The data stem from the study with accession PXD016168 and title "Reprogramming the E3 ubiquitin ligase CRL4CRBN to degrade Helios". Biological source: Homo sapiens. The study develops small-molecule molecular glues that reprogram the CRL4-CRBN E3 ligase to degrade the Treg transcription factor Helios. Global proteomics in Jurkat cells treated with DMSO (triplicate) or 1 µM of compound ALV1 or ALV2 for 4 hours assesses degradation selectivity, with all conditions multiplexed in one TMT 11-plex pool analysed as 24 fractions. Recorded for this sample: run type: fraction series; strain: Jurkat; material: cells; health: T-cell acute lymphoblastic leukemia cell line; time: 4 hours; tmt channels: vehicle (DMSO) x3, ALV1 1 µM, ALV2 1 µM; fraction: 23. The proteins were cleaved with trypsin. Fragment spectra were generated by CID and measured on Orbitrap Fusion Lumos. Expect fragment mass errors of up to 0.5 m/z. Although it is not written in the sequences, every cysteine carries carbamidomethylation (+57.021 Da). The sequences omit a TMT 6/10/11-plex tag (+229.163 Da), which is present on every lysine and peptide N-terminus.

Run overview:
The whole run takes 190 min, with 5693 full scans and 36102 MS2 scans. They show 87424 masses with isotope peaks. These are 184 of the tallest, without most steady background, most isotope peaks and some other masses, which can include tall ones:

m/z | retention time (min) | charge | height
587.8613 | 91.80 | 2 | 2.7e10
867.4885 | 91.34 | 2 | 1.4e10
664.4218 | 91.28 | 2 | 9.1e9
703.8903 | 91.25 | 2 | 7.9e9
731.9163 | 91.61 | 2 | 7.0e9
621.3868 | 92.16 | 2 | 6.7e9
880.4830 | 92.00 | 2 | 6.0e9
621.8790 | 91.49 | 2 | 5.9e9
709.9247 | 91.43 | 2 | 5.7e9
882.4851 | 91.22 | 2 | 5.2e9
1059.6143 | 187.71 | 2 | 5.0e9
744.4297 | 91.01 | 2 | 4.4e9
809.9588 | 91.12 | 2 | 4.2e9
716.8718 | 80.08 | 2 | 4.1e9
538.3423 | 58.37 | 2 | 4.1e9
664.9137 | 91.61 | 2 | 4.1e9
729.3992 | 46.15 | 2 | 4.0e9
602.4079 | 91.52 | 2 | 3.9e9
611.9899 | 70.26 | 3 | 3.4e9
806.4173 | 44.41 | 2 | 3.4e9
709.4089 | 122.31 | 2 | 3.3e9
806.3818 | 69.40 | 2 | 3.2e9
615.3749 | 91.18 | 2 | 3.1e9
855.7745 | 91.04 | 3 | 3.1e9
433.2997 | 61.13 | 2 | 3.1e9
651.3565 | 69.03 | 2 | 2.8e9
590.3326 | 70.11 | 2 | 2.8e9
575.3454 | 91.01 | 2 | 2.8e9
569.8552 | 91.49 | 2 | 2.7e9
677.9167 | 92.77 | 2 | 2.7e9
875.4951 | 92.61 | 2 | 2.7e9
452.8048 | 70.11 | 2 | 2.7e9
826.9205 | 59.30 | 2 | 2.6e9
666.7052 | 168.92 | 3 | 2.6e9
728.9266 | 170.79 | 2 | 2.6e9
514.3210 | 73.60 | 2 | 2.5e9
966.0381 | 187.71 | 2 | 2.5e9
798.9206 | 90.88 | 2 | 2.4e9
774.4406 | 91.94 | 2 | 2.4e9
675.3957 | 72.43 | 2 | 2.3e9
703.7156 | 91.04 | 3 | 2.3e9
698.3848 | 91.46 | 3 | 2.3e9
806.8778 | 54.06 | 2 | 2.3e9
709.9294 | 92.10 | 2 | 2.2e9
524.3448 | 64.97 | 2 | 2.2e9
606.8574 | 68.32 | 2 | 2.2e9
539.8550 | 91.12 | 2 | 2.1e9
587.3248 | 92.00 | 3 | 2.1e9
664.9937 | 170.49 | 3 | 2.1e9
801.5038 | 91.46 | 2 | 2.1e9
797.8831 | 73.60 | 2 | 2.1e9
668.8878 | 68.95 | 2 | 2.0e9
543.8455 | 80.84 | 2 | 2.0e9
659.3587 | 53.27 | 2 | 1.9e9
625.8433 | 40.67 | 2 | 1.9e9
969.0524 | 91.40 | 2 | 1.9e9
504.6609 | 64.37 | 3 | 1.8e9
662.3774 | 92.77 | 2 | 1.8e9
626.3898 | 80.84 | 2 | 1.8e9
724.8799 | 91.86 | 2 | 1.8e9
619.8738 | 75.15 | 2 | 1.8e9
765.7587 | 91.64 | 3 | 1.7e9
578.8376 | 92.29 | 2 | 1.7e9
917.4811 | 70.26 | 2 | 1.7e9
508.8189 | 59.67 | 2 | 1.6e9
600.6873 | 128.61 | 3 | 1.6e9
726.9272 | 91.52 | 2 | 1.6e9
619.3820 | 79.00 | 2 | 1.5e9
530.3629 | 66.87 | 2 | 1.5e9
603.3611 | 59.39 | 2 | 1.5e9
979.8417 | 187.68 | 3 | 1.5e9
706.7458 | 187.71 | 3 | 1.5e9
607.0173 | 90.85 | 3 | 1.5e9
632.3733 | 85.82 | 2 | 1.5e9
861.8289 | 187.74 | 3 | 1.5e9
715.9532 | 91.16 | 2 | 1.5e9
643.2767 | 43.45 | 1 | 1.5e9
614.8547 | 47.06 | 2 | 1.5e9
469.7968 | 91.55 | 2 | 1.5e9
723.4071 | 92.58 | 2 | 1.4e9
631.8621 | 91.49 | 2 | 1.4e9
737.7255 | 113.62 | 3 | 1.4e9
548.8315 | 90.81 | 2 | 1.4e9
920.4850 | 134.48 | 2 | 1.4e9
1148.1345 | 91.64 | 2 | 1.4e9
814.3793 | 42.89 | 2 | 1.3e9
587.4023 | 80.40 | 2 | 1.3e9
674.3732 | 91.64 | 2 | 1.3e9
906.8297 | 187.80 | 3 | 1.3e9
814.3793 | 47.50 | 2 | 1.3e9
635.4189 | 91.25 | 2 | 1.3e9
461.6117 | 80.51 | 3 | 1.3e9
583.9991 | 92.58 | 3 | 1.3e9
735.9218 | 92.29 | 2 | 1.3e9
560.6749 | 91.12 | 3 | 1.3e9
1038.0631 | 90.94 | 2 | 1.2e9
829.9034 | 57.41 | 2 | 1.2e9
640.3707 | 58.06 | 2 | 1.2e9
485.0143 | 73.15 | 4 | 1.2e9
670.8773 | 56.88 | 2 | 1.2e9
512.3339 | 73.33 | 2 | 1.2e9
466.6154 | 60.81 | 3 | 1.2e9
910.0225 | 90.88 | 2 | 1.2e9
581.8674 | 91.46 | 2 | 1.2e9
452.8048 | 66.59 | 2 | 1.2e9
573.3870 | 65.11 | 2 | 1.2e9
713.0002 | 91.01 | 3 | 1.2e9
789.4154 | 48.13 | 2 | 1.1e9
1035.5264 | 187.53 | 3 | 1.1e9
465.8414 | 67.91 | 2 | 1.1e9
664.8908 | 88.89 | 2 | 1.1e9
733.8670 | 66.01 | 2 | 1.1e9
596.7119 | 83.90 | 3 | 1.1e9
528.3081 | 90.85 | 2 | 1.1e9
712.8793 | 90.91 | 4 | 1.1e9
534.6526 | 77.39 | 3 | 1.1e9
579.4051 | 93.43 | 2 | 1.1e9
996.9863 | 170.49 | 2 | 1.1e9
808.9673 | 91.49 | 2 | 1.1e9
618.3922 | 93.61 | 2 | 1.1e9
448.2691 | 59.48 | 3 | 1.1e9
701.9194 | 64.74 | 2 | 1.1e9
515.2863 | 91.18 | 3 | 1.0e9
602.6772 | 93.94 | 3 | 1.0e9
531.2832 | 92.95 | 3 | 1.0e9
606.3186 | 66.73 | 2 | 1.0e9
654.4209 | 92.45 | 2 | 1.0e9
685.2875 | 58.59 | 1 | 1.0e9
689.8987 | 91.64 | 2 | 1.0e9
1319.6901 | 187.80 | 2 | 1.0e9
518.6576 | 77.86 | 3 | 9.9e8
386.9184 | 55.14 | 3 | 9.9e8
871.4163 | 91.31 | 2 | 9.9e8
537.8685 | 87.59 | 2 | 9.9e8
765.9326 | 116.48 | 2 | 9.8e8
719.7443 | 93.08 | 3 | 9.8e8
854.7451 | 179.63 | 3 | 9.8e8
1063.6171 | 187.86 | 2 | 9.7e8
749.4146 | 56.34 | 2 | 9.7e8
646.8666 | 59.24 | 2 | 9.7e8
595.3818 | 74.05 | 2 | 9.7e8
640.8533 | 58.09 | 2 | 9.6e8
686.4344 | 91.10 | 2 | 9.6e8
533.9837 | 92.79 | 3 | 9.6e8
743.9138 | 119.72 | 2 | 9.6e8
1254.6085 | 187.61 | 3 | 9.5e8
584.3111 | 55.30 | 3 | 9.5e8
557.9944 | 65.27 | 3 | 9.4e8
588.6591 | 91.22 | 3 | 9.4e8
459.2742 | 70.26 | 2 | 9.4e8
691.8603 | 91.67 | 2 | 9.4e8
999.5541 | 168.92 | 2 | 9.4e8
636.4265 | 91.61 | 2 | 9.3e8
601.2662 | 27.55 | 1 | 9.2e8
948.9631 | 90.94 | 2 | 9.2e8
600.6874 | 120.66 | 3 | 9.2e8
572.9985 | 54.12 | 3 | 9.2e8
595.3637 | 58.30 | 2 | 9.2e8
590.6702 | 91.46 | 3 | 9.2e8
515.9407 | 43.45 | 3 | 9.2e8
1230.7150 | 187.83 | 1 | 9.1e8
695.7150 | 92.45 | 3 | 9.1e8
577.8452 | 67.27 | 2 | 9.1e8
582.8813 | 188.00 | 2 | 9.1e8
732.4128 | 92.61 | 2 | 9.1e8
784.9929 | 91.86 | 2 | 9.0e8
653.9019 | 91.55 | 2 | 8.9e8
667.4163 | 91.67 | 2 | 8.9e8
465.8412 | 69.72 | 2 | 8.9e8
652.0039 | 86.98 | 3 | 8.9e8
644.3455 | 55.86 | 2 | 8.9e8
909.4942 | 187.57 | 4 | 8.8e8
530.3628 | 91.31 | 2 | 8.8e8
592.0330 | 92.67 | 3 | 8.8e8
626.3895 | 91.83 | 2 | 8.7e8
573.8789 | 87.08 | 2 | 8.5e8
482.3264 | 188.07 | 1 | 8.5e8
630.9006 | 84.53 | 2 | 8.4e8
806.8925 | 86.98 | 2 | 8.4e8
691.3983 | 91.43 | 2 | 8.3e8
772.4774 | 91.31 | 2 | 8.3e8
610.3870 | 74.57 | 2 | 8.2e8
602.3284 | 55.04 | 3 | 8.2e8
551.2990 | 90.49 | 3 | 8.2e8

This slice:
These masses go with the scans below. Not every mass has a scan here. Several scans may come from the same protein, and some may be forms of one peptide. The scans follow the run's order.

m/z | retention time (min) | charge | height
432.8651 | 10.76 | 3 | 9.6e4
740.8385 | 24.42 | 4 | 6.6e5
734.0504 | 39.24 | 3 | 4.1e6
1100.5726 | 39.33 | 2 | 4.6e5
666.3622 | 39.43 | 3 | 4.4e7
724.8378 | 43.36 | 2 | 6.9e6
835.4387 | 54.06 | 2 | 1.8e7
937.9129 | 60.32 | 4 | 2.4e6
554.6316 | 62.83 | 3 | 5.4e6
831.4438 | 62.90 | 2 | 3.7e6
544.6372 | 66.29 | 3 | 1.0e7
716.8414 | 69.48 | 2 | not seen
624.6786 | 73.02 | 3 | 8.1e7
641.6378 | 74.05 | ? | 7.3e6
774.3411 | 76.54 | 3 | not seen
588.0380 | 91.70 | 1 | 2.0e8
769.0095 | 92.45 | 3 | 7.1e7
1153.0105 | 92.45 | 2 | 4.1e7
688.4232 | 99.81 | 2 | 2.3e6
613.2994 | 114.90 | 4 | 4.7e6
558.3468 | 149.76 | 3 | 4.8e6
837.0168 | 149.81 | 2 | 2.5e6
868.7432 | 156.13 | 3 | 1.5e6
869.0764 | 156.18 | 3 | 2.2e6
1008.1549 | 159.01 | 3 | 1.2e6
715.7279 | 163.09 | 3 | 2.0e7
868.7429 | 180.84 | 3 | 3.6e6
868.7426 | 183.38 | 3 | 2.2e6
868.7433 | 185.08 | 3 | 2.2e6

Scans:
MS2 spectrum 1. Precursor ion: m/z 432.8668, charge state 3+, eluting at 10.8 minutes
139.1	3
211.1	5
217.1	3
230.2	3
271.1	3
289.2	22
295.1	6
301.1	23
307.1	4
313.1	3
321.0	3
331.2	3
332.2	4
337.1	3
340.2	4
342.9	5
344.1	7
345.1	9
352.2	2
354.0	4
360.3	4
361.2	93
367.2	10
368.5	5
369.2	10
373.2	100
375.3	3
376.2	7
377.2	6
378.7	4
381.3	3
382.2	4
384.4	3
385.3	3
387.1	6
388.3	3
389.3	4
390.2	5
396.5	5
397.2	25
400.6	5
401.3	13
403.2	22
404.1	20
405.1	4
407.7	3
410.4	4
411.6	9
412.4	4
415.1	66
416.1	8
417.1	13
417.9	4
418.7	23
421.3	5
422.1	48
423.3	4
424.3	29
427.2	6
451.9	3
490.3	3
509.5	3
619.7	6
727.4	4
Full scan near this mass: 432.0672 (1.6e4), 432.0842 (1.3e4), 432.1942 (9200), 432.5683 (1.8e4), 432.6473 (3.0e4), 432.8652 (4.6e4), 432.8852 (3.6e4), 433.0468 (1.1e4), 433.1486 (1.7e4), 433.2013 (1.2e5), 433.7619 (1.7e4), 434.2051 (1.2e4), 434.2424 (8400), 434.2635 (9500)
Assignment: no peptide assigned

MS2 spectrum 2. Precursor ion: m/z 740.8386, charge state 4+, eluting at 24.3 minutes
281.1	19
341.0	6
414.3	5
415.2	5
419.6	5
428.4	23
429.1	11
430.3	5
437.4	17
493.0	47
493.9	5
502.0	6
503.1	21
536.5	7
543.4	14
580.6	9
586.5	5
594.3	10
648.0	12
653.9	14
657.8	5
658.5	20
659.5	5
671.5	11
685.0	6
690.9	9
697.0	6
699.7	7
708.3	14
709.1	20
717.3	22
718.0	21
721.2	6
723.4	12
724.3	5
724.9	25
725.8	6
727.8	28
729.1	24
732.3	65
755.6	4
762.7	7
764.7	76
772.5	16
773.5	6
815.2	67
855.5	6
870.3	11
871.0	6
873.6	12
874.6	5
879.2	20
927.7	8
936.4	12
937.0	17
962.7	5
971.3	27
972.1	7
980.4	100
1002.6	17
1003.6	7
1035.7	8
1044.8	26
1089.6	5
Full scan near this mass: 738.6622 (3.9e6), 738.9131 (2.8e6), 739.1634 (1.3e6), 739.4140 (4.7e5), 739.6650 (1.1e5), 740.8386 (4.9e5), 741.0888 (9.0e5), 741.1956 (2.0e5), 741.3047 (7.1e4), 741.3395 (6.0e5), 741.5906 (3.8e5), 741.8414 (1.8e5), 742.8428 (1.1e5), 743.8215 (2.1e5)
Assignment: SLLDNTESDQTADTDASESHHSTNR
Reliability: almost certain
Annotation: y18++ at 980.4 | y14++ at 764.7 | y15++ at 815.2 | y19++ at 1044.8 | y13++ at 729.1 | b4 at 658.5 | y16++ at 879.2 | b7 at 1002.6 | b5 at 772.5 | b3 at 543.4 | y18+++ at 653.9 | b6 at 873.6 | y17++ at 936.4 | y12++ at 671.5 | b7 M+1 at 1003.6 | b6-H2O at 855.5 | b5 M+1 at 773.5 | b4 M+1 at 659.5 | b6 M+1 at 874.6 | b8 at 1089.6

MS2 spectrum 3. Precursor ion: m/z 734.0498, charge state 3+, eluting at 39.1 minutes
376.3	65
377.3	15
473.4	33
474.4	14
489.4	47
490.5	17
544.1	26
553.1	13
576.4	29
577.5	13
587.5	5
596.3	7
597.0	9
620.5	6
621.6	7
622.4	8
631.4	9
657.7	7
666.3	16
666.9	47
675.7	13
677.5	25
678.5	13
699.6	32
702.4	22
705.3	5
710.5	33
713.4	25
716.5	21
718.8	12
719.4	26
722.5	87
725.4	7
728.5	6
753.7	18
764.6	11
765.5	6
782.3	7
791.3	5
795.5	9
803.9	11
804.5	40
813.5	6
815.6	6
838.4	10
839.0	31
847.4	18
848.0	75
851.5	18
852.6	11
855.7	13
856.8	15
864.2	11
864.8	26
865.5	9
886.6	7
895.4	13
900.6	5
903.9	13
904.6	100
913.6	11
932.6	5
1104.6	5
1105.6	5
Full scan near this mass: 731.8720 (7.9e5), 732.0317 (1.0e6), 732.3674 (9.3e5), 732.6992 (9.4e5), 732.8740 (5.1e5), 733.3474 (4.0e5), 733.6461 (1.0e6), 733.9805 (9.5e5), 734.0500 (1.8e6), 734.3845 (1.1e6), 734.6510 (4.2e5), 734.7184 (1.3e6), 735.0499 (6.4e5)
Assignment: DASSSPASTASSASSTSLK
Reliability: almost certain
Annotation: y1 at 376.3 | y2 at 489.4 | y3 at 576.4 | y4 at 677.5 | y6 at 851.5 | y2 M+1 at 490.5 | y1 M+1 at 377.3 | b17++ at 856.8 | b10++ at 553.1 | y3 M+1 at 577.5 | b13++ at 675.7 | b14++ at 718.8 | y6 M+1 at 852.6 | y5 at 764.6 | b16-H2O++ at 803.9 | b11++ at 596.3 | y5 M+1 at 765.5 | b11-H2O++ at 587.5 | b8 at 932.6 | b10 at 1104.6

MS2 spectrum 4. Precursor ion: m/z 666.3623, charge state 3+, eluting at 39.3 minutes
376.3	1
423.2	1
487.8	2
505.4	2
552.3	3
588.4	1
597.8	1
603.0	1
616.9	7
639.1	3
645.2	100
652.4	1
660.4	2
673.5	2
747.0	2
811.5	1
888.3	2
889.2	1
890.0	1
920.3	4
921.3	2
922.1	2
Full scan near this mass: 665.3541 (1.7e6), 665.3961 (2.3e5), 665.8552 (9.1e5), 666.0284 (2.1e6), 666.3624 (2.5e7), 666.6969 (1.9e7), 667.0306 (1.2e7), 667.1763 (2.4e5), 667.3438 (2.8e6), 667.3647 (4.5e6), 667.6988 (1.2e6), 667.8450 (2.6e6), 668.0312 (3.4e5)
Assignment: EKEEEELM[Oxidation]EK
Reliability: highly likely
Annotation: b6++ at 616.9 | b5++ at 552.3 | parent-H2O+++ at 660.4 | b4++ at 487.8

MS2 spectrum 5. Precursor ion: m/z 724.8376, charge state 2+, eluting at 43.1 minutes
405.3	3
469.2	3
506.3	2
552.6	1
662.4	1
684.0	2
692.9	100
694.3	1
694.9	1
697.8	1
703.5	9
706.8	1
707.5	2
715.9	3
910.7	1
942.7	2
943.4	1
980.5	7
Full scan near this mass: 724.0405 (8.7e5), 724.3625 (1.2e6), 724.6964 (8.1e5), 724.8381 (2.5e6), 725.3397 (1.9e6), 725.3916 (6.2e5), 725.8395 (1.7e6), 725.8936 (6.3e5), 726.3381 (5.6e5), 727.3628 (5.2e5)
Assignment: FESSGQDM[Oxidation]FR
Reliability: about even
Annotation: b7 at 980.5 | parent-H2O++ at 715.9 | y3 at 469.2 | b2 at 506.3

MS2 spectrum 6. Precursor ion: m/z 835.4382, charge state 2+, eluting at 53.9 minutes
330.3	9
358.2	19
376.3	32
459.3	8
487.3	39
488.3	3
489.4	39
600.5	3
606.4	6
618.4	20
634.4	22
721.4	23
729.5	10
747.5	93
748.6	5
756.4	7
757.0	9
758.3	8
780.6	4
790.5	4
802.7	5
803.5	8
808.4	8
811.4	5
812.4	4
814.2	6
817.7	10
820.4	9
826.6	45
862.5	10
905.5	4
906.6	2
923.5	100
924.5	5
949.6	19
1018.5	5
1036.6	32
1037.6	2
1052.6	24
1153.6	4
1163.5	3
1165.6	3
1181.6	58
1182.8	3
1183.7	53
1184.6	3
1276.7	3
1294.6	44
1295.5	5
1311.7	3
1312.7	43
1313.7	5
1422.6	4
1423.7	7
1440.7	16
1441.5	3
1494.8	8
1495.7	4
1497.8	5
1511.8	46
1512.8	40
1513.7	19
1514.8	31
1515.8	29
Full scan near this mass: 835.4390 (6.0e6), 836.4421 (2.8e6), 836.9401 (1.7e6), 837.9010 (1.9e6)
Assignment: QEFSSDEEIK
Reliability: almost certain
Annotation: b6 at 923.5 | y4 at 747.5 | b8 at 1181.6 | y8 at 1183.7 | parent-H2O++ at 826.6 | b9 at 1294.6 | y9 at 1312.7 | b2 at 487.3 | y2 at 489.4 | y7 at 1036.6 | y1 at 376.3 | b7 at 1052.6 | b4 at 721.4 | b3 at 634.4 | y3 at 618.4 | y6 at 949.6 | b1 at 358.2 | y5 at 862.5 | y4-H2O at 729.5 | a1 at 330.3 | a2 at 459.3 | b5 at 808.4 | a3 at 606.4 | b6 M+1 at 924.5 | y9 M+1 at 1313.7 | y4 M+1 at 748.6 | b9 M+1 at 1295.5 | y7-H2O at 1018.5 | b6-H2O at 905.5 | b5-H2O at 790.5 | a8 at 1153.6 | y8-H2O at 1165.6 | b8-H2O at 1163.5 | b9-H2O at 1276.7 | y3-H2O at 600.5 | b8 M+1 at 1182.8 | b2 M+1 at 488.3 | y8 M+1 at 1184.6 | y7 M+1 at 1037.6 | b6-H2O M+1 at 906.6

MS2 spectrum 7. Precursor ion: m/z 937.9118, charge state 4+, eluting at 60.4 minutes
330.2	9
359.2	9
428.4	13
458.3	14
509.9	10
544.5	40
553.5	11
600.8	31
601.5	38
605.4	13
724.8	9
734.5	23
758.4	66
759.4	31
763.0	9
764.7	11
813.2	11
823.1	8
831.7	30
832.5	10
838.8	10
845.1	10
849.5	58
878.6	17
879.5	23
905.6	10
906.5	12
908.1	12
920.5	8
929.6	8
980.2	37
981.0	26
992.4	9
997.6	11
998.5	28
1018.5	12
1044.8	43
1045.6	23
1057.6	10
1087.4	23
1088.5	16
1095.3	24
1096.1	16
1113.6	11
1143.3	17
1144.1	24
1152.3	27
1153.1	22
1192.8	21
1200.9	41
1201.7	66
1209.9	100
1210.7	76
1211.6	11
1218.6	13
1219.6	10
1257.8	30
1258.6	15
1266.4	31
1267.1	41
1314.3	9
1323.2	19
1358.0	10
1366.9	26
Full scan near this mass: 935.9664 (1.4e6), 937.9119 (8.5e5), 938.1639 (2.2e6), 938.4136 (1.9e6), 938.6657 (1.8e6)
Assignment: DPDSNPYSLLDNTESDQTADTDASESHHSTNR
Reliability: highly likely
Annotation: y22++ at 1209.9 | b5 at 758.4 | y19++ at 1044.8 | y18++ at 980.2 | b5 M+1 at 759.4 | y23++ at 1266.4 | y21++ at 1152.3 | y20++ at 1095.3 | b8-H2O at 1087.4 | b8-H2O M+1 at 1088.5 | b9 at 1218.6 | b7 at 1018.5 | b9 M+1 at 1219.6

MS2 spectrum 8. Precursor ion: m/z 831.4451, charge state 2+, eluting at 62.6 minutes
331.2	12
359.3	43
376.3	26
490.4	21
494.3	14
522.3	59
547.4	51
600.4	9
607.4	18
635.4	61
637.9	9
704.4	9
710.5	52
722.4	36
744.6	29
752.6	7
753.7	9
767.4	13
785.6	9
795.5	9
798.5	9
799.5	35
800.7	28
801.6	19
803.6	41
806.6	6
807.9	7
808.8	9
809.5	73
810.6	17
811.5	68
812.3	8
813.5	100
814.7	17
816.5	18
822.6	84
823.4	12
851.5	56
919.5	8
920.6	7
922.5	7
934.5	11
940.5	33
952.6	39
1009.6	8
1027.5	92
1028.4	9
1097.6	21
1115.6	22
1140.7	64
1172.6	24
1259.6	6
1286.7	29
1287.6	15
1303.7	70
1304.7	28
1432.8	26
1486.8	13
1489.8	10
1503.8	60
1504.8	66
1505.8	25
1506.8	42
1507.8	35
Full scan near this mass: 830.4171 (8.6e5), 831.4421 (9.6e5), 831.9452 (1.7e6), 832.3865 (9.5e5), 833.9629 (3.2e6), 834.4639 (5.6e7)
Assignment: EYLSETYGNK
Reliability: almost certain
Annotation: y7 at 1027.5 | parent-H2O++ at 822.6 | y9 at 1303.7 | y5 at 811.5 | y8 at 1140.7 | b3 at 635.4 | b2 at 522.3 | b5 at 851.5 | y4 at 710.5 | y3 at 547.4 | b1 at 359.3 | b6 at 952.6 | b4 at 722.4 | y6 at 940.5 | b9 at 1286.7 | y9 M+1 at 1304.7 | y1 at 376.3 | b8 at 1172.6 | b7 at 1115.6 | b7-H2O at 1097.6 | y2 at 490.4 | a3 at 607.4 | b9 M+1 at 1287.6 | a2 at 494.3 | a1 at 331.2 | b6-H2O at 934.5 | y7 M+1 at 1028.4 | b4-H2O at 704.4 | y7-H2O at 1009.6 | y6-H2O at 922.5

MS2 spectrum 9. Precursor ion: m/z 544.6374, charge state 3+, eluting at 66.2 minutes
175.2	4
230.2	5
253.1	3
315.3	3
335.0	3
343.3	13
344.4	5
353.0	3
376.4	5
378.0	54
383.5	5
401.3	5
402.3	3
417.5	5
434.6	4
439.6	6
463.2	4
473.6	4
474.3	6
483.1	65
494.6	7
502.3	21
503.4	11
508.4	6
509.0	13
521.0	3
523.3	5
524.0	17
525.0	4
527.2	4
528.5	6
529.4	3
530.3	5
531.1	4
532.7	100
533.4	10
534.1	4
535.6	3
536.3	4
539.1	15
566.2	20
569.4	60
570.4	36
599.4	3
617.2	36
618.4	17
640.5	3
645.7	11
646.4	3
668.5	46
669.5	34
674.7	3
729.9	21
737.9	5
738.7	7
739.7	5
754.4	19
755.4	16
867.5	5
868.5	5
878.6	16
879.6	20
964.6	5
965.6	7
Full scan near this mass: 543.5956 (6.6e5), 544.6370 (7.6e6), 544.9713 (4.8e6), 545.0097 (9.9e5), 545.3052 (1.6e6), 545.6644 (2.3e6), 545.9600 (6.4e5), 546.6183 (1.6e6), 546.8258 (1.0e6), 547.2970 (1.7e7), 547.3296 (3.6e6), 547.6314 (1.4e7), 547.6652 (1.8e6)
Assignment: IPEVPLHDTPER
Reliability: almost certain
Annotation: y9++ at 532.7 | y8++ at 483.1 | b3 at 569.4 | y6++ at 378.0 | b4 at 668.5 | y5 at 617.2 | y4 at 502.3 | b8++ at 566.2 | y6 at 754.4 | y5 M+1 at 618.4 | b6 at 878.6 | b1 at 343.3 | y11++ at 645.7 | b7++ at 508.4 | y3 at 401.3 | y8 at 964.6 | y7 at 867.5 | y1 at 175.2 | a1 at 315.3 | y5-H2O at 599.4 | a4 at 640.5

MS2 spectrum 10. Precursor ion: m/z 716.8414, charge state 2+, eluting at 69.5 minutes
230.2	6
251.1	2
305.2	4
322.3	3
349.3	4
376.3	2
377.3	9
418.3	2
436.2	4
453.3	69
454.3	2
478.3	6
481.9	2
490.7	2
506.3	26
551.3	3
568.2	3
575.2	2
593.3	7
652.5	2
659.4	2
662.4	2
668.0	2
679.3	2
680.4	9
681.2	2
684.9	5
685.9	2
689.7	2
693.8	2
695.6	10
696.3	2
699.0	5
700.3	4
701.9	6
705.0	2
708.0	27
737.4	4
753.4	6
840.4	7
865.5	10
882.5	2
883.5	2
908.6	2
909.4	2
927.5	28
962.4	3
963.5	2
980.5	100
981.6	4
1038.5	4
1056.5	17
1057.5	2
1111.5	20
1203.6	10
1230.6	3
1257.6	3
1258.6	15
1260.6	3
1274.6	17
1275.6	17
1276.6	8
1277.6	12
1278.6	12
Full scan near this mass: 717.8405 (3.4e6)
Assignment: FESSGQDMFR
Reliability: almost certain
Annotation: b7 at 980.5 | y3 at 453.3 | y8 at 927.5 | parent-H2O++ at 708.0 | b2 at 506.3 | b8 at 1111.5 | y9 at 1056.5 | b9 at 1258.6 | b6 at 865.5 | b1 at 377.3 | b4 at 680.4 | b3 at 593.3 | y7 at 840.4 | a2 at 478.3 | y6 at 753.4 | y2-NH3 at 305.2 | a1 at 349.3 | y3-NH3 at 436.2 | b5 at 737.4 | b7 M+1 at 981.6 | y9-H2O at 1038.5 | y4 at 568.2 | y4-NH3 at 551.3 | b7-H2O at 962.4 | a9 at 1230.6 | y2 at 322.3 | b4-H2O at 662.4 | y8-H2O at 909.4 | b4 M+1 at 681.2 | y3 M+1 at 454.3 | y9 M+1 at 1057.5

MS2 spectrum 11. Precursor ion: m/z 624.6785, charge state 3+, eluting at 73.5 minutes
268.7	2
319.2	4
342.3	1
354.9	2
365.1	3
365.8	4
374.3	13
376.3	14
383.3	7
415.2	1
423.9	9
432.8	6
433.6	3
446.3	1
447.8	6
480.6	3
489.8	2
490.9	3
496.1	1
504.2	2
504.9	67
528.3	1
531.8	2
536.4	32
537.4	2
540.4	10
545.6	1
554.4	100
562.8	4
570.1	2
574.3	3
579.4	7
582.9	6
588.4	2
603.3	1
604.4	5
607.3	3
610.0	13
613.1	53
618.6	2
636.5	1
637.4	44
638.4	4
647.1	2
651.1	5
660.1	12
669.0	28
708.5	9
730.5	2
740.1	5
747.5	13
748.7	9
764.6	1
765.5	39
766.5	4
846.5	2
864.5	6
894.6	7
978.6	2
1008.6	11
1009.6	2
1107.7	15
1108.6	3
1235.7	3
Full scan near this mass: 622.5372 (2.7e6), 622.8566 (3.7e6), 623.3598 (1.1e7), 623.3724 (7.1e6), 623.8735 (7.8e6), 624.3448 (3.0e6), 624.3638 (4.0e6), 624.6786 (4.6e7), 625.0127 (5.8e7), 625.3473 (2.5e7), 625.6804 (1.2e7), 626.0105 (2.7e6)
Assignment: HIVEWNVQTCK
Reliability: almost certain
Annotation: b7++ at 554.4 | b6++ at 504.9 | y3 at 637.4 | y4 at 765.5 | y2 at 536.4 | b9++ at 669.0 | b7 at 1107.7 | y1 at 376.3 | y4-H2O at 747.5 | b9-H2O++ at 660.1 | b6 at 1008.6 | y5-H2O++ at 423.9 | b4 at 708.5 | y4++ at 383.3 | b5 at 894.6 | b3 at 579.4 | y7++ at 582.9 | y5++ at 432.8 | y5 at 864.5 | b5++ at 447.8 | b10-H2O++ at 740.1 | y4 M+1 at 766.5 | y3++ at 319.2 | b7 M+1 at 1108.6 | b8 at 1235.7 | b6 M+1 at 1009.6 | y6++ at 489.8 | y2++ at 268.7 | y2 M+1 at 537.4 | y6 at 978.6

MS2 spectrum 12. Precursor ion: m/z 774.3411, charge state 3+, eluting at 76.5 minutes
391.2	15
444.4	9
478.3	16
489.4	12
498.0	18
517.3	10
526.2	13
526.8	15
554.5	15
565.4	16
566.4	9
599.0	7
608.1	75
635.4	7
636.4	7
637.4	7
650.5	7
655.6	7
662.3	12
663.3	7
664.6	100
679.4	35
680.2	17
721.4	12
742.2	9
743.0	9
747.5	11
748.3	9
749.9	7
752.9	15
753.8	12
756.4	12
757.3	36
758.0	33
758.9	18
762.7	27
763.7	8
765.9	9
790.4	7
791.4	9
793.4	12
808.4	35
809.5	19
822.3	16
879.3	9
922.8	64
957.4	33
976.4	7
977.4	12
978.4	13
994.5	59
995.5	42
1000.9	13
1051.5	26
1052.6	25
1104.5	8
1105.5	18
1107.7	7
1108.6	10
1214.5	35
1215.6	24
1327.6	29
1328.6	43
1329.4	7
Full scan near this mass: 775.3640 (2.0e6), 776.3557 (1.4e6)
Assignment: TEADM[Oxidation]EEYIWENSSSER
Reliability: almost certain
Annotation: b9++ at 664.6 | b8++ at 608.1 | b13++ at 922.8 | y8 at 994.5 | y8 M+1 at 995.5 | b10++ at 757.3 | y6 at 679.4 | y7 at 808.4 | b8 at 1214.5 | b9 at 1327.6 | b7 at 1051.5 | b8 M+1 at 1215.6 | y7 M+1 at 809.5 | y8++ at 498.0 | y6 M+1 at 680.2 | y5 at 565.4 | y4 at 478.3 | y9++ at 554.5 | y3 at 391.2 | y8-NH3 at 977.4 | b5 at 793.4 | y6-NH3 at 662.3 | y7-NH3 at 791.4 | y8-H2O at 976.4 | y9 at 1107.7 | y7-H2O at 790.4 | b9-H2O++ at 655.6 | b8-H2O++ at 599.0

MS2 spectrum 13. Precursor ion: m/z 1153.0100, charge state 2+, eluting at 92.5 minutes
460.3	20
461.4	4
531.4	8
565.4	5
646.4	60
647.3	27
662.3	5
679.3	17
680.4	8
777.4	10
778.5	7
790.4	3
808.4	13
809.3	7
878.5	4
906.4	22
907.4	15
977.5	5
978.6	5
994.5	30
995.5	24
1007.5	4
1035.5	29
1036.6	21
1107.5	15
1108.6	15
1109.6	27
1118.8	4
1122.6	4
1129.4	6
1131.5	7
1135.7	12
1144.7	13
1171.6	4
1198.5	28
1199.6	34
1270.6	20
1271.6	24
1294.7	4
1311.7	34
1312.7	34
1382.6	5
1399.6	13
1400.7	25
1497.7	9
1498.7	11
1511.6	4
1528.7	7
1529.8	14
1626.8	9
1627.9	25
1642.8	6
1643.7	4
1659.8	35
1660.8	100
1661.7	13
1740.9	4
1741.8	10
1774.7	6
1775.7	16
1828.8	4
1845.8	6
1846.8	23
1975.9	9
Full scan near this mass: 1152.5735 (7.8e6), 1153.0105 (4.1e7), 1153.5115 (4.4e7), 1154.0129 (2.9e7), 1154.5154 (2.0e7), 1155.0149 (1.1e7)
Against scan 12, this peptide measures about 16.00 Da lighter. Recurring here: scan 12's y5, y6, y7, y8 and y9. Shifted by that mass: scan 12's b5 to 777.4, b7 to 1035.5, b8 to 1198.5, b9 to 1311.7.
Assignment: TEADMEEYIWENSSSER
Reliability: almost certain
Annotation: b4 at 646.4 | y13 at 1659.8 | b9 at 1311.7 | b9 M+1 at 1312.7 | y8 at 994.5 | b7 at 1035.5 | b8 at 1198.5 | b4 M+1 at 647.3 | y8 M+1 at 995.5 | b6 at 906.4 | b7 M+1 at 1036.6 | y10 at 1270.6 | b2 at 460.3 | y6 at 679.3 | y9 at 1107.5 | b6 M+1 at 907.4 | y7 at 808.4 | y11 at 1399.6 | b5 at 777.4 | b11 at 1626.8 | b10 at 1497.7 | b3 at 531.4 | y6 M+1 at 680.4 | y12 at 1528.7 | y7 M+1 at 809.3 | y15 at 1845.8 | y13-NH3 at 1642.8 | y14 at 1774.7 | y5 at 565.4 | y8-NH3 at 977.5 | y11-NH3 at 1382.6 | y6-NH3 at 662.3 | a7 at 1007.5 | b12 at 1740.9 | b2 M+1 at 461.4 | b9-NH3 at 1294.7 | a6 at 878.5 | y15-NH3 at 1828.8 | y13-NH3 M+1 at 1643.7 | y12-NH3 at 1511.6 | y7-H2O at 790.4

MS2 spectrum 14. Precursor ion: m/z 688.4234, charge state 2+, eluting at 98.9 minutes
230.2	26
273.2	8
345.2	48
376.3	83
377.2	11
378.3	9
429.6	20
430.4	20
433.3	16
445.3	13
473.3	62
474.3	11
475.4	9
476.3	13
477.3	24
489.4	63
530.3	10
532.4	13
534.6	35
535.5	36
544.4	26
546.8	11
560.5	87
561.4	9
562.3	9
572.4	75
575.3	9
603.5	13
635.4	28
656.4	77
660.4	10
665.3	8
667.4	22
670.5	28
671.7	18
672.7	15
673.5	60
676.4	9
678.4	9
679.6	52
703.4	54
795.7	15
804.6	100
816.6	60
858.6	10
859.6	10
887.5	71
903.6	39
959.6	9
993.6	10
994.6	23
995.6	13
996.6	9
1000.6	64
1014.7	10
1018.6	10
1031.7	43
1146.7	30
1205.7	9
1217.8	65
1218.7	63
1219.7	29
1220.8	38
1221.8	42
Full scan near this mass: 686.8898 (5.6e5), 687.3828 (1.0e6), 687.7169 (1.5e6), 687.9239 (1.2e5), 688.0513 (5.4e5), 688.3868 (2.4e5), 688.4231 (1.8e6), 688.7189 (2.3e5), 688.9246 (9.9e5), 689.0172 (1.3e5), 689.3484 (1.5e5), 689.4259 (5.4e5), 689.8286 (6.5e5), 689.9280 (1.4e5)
Assignment: DQVMLALK
Reliability: almost certain
Annotation: y5 at 804.6 | y3 at 560.5 | y1 at 376.3 | b3 at 572.4 | b6 at 887.5 | b7 at 1000.6 | y2 at 489.4 | b2 at 473.3 | y4 at 673.5 | b5 at 816.6 | b4 at 703.4 | parent-H2O++ at 679.6 | b1 at 345.2 | y7 at 1031.7 | y6 at 903.6 | a3 at 544.4 | a2 at 445.3 | b2 M+1 at 474.3 | y1 M+1 at 377.2 | y7-NH3 at 1014.7 | y3 M+1 at 561.4

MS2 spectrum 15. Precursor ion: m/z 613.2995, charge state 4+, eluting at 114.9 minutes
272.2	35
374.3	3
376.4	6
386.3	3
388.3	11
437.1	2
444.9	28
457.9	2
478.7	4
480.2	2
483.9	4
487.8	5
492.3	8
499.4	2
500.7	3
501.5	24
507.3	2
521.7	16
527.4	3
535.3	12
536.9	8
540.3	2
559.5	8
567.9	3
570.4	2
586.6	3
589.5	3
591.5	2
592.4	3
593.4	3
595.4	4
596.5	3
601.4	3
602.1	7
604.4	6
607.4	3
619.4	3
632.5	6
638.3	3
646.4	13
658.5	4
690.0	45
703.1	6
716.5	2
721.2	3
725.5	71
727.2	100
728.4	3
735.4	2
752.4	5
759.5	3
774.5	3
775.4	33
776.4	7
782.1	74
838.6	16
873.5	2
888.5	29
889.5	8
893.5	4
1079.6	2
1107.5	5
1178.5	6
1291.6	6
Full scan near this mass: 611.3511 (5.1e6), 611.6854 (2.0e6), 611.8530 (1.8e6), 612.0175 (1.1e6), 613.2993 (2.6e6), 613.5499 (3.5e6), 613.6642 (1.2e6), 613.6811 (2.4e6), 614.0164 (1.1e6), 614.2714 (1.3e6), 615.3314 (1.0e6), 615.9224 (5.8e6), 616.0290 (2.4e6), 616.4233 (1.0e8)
Assignment: DFPWILADEQDVHMHDPR
Reliability: almost certain
Annotation: b16+++ at 727.2 | y13++ at 782.1 | y12++ at 725.5 | y11++ at 690.0 | y2 at 272.2 | b4 at 775.4 | b5 at 888.5 | b5++ at 444.9 | b6++ at 501.5 | y14++ at 838.6 | y13+++ at 521.7 | b4++ at 388.3 | b5 M+1 at 889.5 | b2 at 492.3 | b4 M+1 at 776.4 | y10++ at 632.5 | y9++ at 567.9 | b3 at 589.5 | y5-NH3 at 638.3 | y6-H2O at 774.5 | y4-NH3 at 507.3

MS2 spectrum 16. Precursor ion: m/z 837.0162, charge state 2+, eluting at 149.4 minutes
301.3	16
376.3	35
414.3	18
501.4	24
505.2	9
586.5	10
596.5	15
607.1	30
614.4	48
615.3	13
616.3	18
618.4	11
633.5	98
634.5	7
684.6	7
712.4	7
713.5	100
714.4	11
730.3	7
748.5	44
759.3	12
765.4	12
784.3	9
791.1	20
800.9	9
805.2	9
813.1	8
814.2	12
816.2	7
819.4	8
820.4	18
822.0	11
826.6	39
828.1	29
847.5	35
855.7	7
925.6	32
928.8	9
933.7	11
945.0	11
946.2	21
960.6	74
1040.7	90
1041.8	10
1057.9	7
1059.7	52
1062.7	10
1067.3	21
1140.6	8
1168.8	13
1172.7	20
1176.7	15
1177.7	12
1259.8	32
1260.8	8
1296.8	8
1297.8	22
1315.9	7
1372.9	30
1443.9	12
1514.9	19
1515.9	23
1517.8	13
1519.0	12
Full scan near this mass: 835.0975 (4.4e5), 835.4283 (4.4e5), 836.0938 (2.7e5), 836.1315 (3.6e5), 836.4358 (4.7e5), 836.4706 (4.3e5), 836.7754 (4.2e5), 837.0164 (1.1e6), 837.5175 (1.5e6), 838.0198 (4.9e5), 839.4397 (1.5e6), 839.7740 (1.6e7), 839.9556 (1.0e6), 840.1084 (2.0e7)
Assignment: ALSLVIVDQEK
Reliability: almost certain
Annotation: b5 at 713.5 | y3 at 633.5 | b8 at 1040.7 | y6 at 960.6 | y7 at 1059.7 | b4 at 614.4 | y4 at 748.5 | b6 at 826.6 | y5 at 847.5 | y1 at 376.3 | b7 at 925.6 | y9 at 1259.8 | y10 at 1372.9 | parent-H2O++ at 828.1 | b3 at 501.4 | b10 at 1297.8 | y8 at 1172.7 | b2 at 414.3 | b1 at 301.3 | b4-H2O at 596.5 | b9 at 1168.8 | b4 M+1 at 615.3 | b5 M+1 at 714.4 | a4 at 586.5 | b8 M+1 at 1041.8 | y2 at 505.2 | y9 M+1 at 1260.8 | y3 M+1 at 634.5

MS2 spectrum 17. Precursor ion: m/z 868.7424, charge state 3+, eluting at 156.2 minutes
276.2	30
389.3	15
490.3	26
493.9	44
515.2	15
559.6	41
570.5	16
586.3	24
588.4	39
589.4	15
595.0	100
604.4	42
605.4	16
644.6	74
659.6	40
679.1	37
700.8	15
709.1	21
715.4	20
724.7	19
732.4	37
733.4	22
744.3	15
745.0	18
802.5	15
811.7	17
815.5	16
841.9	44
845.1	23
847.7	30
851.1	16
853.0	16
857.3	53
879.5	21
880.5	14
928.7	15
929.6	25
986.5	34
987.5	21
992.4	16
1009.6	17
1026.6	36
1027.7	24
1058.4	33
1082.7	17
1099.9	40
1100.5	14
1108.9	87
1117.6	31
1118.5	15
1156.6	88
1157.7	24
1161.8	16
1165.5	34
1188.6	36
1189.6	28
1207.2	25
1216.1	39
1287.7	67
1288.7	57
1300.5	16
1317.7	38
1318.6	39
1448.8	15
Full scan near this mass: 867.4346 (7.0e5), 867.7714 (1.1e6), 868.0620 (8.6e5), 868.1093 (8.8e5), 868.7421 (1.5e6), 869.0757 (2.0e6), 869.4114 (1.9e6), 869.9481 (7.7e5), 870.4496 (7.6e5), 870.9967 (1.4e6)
Assignment: SLGTPEDGMAVCMFM[Oxidation]QNTLTR
Reliability: highly likely
Annotation: b10++ at 595.0 | b18++ at 1108.9 | b11++ at 644.6 | b11 at 1287.7 | b11 M+1 at 1288.7 | y5 at 604.4 | y10++ at 659.6 | y10 M+1 at 1318.6 | b4 at 588.4 | y10 at 1317.7 | y6 at 732.4 | b10 at 1188.6 | y8 at 1026.6 | b8 at 986.5 | b17++ at 1058.4 | b9 at 1117.6 | y2 at 276.2 | b10 M+1 at 1189.6 | y4 at 490.3 | b7 at 929.6 | y8 M+1 at 1027.7 | y6 M+1 at 733.4 | b8 M+1 at 987.5 | y11++ at 709.1 | y7 at 879.5 | y6-NH3 or b12-H2O++ at 715.4 | b12++ at 724.7 | y5 M+1 at 605.4 | b4-H2O or y9-H2O++ at 570.5 | b9 M+1 at 1118.5 | y3 at 389.3 | b4 M+1 at 589.4 | y12++ at 744.3 | y7 M+1 at 880.5

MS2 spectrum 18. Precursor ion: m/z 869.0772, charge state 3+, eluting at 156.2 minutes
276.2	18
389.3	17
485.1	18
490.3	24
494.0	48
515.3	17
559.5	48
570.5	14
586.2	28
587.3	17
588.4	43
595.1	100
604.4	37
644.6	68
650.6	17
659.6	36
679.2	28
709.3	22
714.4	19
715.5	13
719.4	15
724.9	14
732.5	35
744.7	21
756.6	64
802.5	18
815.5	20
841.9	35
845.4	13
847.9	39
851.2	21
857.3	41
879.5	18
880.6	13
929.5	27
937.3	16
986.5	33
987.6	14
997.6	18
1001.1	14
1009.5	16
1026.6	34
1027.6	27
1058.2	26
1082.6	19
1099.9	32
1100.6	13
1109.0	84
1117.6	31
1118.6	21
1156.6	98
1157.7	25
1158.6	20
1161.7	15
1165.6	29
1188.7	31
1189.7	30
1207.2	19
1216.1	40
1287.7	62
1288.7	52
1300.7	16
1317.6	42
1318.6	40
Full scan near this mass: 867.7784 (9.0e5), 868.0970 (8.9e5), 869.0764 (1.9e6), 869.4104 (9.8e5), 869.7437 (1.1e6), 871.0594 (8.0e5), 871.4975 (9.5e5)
Assignment: SLGTPEDGMAVCMFM[Oxidation]QNTLTR picked at isotope +1
Reliability: highly likely
Other contenders: SLGTPEDGMAVCM[Oxidation]FMQNTLTR picked at isotope +1 (less likely)
The peaks do not settle the modification site.
Annotation for the first candidate: b10++ at 595.1 | b11++ at 644.6 | b11 at 1287.7 | b11 M+1 at 1288.7 | b4 at 588.4 | y10 at 1317.6 | y10 M+1 at 1318.6 | y5 at 604.4 | y10++ at 659.6 | y6 at 732.5 | y8 at 1026.6 | b8 at 986.5 | b9 at 1117.6 | b10 at 1188.7 | b7 at 929.5 | y8 M+1 at 1027.6 | b17++ at 1058.2 | y4 at 490.3 | y11++ at 709.3 | y12++ at 744.7 | b9 M+1 at 1118.6 | y6-H2O at 714.4 | y7 at 879.5 | y2 at 276.2 | y3 at 389.3 | b15++ at 937.3 | b16++ at 1001.1 | b8 M+1 at 987.6 | y7 M+1 at 880.6

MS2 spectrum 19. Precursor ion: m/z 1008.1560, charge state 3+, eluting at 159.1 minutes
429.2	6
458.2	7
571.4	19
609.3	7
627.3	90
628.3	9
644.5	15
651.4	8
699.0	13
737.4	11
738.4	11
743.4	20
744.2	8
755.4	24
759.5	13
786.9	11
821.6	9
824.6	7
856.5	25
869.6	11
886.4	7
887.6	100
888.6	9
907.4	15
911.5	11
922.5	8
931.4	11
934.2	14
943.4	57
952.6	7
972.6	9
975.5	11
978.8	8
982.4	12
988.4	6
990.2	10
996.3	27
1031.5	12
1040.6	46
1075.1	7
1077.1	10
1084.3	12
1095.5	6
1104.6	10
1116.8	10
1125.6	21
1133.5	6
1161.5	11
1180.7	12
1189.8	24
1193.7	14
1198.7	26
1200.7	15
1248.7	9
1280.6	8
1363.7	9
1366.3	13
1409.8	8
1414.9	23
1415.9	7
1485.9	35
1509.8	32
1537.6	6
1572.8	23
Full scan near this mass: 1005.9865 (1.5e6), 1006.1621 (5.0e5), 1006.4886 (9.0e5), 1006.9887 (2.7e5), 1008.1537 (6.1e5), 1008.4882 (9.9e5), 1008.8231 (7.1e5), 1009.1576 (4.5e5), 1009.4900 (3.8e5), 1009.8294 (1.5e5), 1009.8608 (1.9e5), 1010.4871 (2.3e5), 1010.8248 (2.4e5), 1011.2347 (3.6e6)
Assignment: DLLSTQPSETLASSDSFASTQPTHSW
Reliability: almost certain
Annotation: b6 at 887.6 | y5 at 627.3 | y8 at 943.4 | b18++ at 1040.6 | b12 at 1485.9 | b17-H2O++ at 996.3 | b21++ at 1198.7 | y7 at 856.5 | y6 at 755.4 | b21-H2O++ at 1189.8 | b13 at 1572.8 | b11 at 1414.9 | b20-H2O++ at 1125.6 | b3 at 571.4 | b9 at 1200.7 | b24++ at 1366.3 | b5 at 759.5 | b18-H2O++ at 1031.5 | b19++ at 1084.3 | y6-NH3 at 738.4 | b16++ at 931.4 | y10 at 1161.5 | y6-H2O at 737.4 | b13++ at 786.9 | b6-H2O at 869.6 | b6 M+1 at 888.6 | y12 at 1363.7 | y11 at 1248.7 | y5 M+1 at 628.3 | b14-H2O++ at 821.6 | b16-H2O++ at 922.5 | b25++ at 1409.8 | b10++ at 651.4 | b2 at 458.2 | b11 M+1 at 1415.9 | b19-H2O++ at 1075.1 | y5-H2O at 609.3 | y3 at 429.2 | y14 at 1537.6

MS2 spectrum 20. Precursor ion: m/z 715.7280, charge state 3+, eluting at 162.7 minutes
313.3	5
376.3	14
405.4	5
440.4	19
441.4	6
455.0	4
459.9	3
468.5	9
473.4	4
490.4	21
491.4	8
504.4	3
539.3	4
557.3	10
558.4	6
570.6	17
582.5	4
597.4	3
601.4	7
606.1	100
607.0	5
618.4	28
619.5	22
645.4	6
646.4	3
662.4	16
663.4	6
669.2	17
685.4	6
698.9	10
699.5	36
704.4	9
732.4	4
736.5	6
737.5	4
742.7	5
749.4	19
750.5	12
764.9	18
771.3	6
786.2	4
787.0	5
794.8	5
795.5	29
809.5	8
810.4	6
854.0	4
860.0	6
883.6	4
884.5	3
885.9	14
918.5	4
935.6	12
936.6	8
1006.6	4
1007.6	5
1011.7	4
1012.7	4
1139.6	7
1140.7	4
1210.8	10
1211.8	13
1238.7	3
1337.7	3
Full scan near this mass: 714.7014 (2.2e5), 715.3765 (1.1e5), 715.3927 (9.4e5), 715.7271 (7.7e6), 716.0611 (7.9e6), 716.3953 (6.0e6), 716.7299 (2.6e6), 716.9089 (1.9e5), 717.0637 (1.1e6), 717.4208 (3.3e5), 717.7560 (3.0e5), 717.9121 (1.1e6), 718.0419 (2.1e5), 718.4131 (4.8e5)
Assignment: PIPAQFQQAWMQNK
Reliability: almost certain
Annotation: b9++ at 606.1 | y3 at 618.4 | y2 at 490.4 | b2 at 440.4 | y4 at 749.4 | b11++ at 764.9 | b8++ at 570.6 | b13++ at 885.9 | y1 at 376.3 | y5 at 935.6 | b10++ at 698.9 | b9 at 1210.8 | y5++ at 468.5 | y5 M+1 at 936.6 | y2 M+1 at 491.4 | y3-NH3 at 601.4 | b8 at 1139.6 | b5 at 736.5 | b2 M+1 at 441.4 | b7 at 1011.7 | b8 M+1 at 1140.7 | b5 M+1 at 737.5 | y5-NH3 at 918.5 | y6 at 1006.6 | b6 at 883.6 | y4-NH3 at 732.4

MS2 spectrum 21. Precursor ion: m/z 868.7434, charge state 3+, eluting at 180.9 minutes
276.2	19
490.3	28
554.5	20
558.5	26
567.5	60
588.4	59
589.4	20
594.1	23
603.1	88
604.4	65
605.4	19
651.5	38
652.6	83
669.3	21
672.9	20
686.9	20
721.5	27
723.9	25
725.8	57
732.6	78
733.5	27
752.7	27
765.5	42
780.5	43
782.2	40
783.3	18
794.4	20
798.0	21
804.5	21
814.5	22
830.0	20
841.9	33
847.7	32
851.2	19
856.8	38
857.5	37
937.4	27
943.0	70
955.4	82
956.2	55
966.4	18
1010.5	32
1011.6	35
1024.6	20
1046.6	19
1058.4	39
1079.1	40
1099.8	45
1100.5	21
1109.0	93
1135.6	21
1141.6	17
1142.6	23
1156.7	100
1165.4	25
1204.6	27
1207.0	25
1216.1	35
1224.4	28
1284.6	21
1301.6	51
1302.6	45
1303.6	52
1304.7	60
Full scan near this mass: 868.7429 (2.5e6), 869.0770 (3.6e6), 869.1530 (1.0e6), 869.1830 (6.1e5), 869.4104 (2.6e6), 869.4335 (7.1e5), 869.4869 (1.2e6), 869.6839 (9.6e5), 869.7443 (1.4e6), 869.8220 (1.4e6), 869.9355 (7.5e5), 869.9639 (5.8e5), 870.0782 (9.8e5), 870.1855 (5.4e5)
The same precursor as scan 17, but 25 min later. A modification may sit on another residue here, which would move the fragments between the two sites. Shared peaks include that scan's b4, b17++, y2, y4 and y5.
Assignment: SLGTPEDGM[Oxidation]AVCMFMQNTLTR
Reliability: almost certain
Annotation: b10++ at 603.1 | b11++ at 652.6 | b12++ or y6 at 732.6 | y5 at 604.4 | b4 at 588.4 | b11 at 1303.6 | y10 at 1301.6 | y10 M+1 at 1302.6 | b17++ at 1058.4 | y10++ at 651.5 | y8 at 1010.5 | y4 at 490.3 | b15++ at 937.4 | b10 at 1204.6 | b19++ at 1165.4 | b10-H2O++ at 594.1 | b6 at 814.5 | y20-H2O++ at 1135.6 | b13++ at 798.0 | y10-NH3 at 1284.6 | b4 M+1 at 589.4 | y5 M+1 at 605.4 | y2 at 276.2 | y9 at 1141.6

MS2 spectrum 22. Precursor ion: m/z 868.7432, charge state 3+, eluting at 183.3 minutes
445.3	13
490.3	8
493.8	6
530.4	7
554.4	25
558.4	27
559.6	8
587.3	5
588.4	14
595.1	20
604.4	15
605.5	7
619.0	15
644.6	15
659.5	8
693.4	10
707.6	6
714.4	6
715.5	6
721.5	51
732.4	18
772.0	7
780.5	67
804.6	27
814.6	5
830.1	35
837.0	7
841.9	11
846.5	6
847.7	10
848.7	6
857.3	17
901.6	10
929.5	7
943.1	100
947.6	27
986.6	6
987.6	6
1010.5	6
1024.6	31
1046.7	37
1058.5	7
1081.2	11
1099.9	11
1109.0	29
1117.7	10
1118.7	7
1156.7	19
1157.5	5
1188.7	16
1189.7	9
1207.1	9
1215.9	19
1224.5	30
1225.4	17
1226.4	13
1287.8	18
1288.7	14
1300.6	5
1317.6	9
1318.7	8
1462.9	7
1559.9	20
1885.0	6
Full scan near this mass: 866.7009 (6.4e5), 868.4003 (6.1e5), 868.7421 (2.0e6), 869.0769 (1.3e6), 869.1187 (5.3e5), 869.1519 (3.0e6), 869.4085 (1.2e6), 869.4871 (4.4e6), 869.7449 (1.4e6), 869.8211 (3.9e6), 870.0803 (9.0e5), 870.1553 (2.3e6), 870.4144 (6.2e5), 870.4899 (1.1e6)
The same precursor as scan 21, but 2 min later. A modification may sit on another residue here, which would move the fragments between the two sites. Recurring here: that scan's b4, b6, y4, y5 and y8.
Assignment: SLGTPEDGMAVCM[Oxidation]FMQNTLTR
Reliability: almost certain
Annotation: b10++ at 595.1 | b20++ at 1215.9 | y6 at 732.4 | b11 at 1287.8 | b10 at 1188.7 | b11++ at 644.6 | y5 at 604.4 | b4 at 588.4 | b11 M+1 at 1288.7 | b9 at 1117.7 | a7 at 901.6 | b10 M+1 at 1189.7 | y10 at 1317.6 | y10 M+1 at 1318.7 | y10++ at 659.5 | y4 at 490.3 | b7 at 929.5 | y5 M+1 at 605.5 | b9 M+1 at 1118.7 | b8 at 986.6 | y8 at 1010.5 | y7-NH3 at 846.5 | y6-H2O at 714.4 | y5-NH3 at 587.3 | b6 at 814.6 | y10-NH3 at 1300.6

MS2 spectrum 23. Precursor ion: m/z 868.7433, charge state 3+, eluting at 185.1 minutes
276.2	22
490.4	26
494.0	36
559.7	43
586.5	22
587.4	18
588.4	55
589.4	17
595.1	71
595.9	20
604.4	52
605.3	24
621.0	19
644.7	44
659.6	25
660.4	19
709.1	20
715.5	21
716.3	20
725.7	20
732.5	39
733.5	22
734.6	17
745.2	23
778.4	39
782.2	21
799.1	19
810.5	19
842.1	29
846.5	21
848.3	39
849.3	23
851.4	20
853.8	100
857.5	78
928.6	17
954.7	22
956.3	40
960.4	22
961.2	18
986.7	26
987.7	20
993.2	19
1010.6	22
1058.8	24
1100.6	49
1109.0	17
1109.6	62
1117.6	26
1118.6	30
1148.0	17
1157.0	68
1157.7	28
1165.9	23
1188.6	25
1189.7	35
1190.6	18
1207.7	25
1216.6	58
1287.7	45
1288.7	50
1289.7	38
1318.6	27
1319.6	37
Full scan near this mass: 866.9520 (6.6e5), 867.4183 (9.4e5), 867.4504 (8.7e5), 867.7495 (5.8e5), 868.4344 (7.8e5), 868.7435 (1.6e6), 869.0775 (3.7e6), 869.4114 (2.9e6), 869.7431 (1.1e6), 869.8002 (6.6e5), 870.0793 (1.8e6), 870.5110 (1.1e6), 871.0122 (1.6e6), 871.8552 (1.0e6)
The same precursor as scan 21, but 4 min later. A modification may sit on another residue here, which would move the fragments between the two sites. The peaks in common include that scan's b4, y2, y4, y5 and y8.
Assignment: SLGTPEDGMAVCM[Oxidation]FMQNTLTR
Reliability: almost certain
Annotation: b10++ at 595.1 | b4 at 588.4 | y5 at 604.4 | b11 at 1287.7 | b11++ at 644.7 | y6 at 732.5 | b8++ at 494.0 | y9 at 1157.7 | y4 at 490.4 | b8 at 986.7 | b9 at 1117.6 | b10 at 1188.6 | y10++ at 659.6 | y5 M+1 at 605.3 | y16++ at 960.4 | y2 at 276.2 | y6 M+1 at 733.5 | y8 at 1010.6 | y7-NH3 at 846.5 | b12-H2O++ or y6-NH3 at 715.5 | y11++ at 709.1 | b8 M+1 at 987.7 | b4 M+1 at 589.4

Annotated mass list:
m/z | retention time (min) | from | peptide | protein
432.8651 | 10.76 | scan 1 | unknown | -
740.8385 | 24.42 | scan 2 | SLLDNTESDQTADTDASESHHSTNR | FXR1
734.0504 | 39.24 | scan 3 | DASSSPASTASSASSTSLK | TLE1
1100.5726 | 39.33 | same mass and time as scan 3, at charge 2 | DASSSPASTASSASSTSLK | TLE1
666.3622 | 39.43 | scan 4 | EKEEEELM[Oxidation]EK | IK
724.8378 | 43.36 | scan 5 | FESSGQDM[Oxidation]FR (uncertain) | TRIP11, if the peptide is right
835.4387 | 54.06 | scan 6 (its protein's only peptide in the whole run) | QEFSSDEEIK | ARHGAP11A (rests on one peptide)
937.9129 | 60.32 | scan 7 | DPDSNPYSLLDNTESDQTADTDASESHHSTNR | FXR1
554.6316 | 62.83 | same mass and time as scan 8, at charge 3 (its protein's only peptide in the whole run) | EYLSETYGNK | TFEB (rests on one peptide)
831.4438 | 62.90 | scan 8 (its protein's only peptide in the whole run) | EYLSETYGNK | TFEB (rests on one peptide)
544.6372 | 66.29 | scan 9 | IPEVPLHDTPER | EME1
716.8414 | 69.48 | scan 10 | FESSGQDMFR | TRIP11
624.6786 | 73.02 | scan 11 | HIVEWNVQTCK | WDR43
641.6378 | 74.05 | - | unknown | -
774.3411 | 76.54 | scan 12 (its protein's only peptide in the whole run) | TEADM[Oxidation]EEYIWENSSSER | MRPS35 (rests on one peptide)
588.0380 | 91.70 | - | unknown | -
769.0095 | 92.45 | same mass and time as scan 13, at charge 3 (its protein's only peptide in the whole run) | TEADMEEYIWENSSSER | MRPS35 (rests on one peptide)
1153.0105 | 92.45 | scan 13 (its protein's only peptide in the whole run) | TEADMEEYIWENSSSER | MRPS35 (rests on one peptide)
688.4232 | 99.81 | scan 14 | DQVMLALK | TRIP11
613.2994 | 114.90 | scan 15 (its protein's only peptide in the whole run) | DFPWILADEQDVHMHDPR | MAD2L2 (rests on one peptide)
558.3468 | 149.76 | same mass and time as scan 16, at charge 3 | ALSLVIVDQEK | EME1
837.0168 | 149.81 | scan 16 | ALSLVIVDQEK | EME1
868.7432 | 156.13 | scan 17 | SLGTPEDGMAVCMFM[Oxidation]QNTLTR | ECHDC1
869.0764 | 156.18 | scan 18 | SLGTPEDGMAVCMFM[Oxidation]QNTLTR picked at isotope +1 (site uncertain) | ECHDC1
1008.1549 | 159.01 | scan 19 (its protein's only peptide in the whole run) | DLLSTQPSETLASSDSFASTQPTHSW | SMNDC1 (rests on one peptide)
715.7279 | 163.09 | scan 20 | PIPAQFQQAWMQNK | WDR33
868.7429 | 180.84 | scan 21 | SLGTPEDGM[Oxidation]AVCMFMQNTLTR | ECHDC1
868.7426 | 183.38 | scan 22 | SLGTPEDGMAVCM[Oxidation]FMQNTLTR | ECHDC1
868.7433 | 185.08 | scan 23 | SLGTPEDGMAVCM[Oxidation]FMQNTLTR | ECHDC1

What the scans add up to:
- Scans 2 and 7: 2 peptides of RNA-binding protein FXR1 (FXR1, P51114). These scans cover residues 471-502 of its 621 residues.
- Scans 9 and 16: 2 peptides of Structure-specific endonuclease subunit EME1 (EME1, Q96AY2). These scans cover residues 142-153 and 358-368 of its 570 residues.
- Scans 10 and 14: 2 peptides of Thyroid receptor-interacting protein 11 (TRIP11, Q15643). These scans cover residues 1147-1156 and 1547-1554 of its 1979 residues. Scan 5 may belong here too.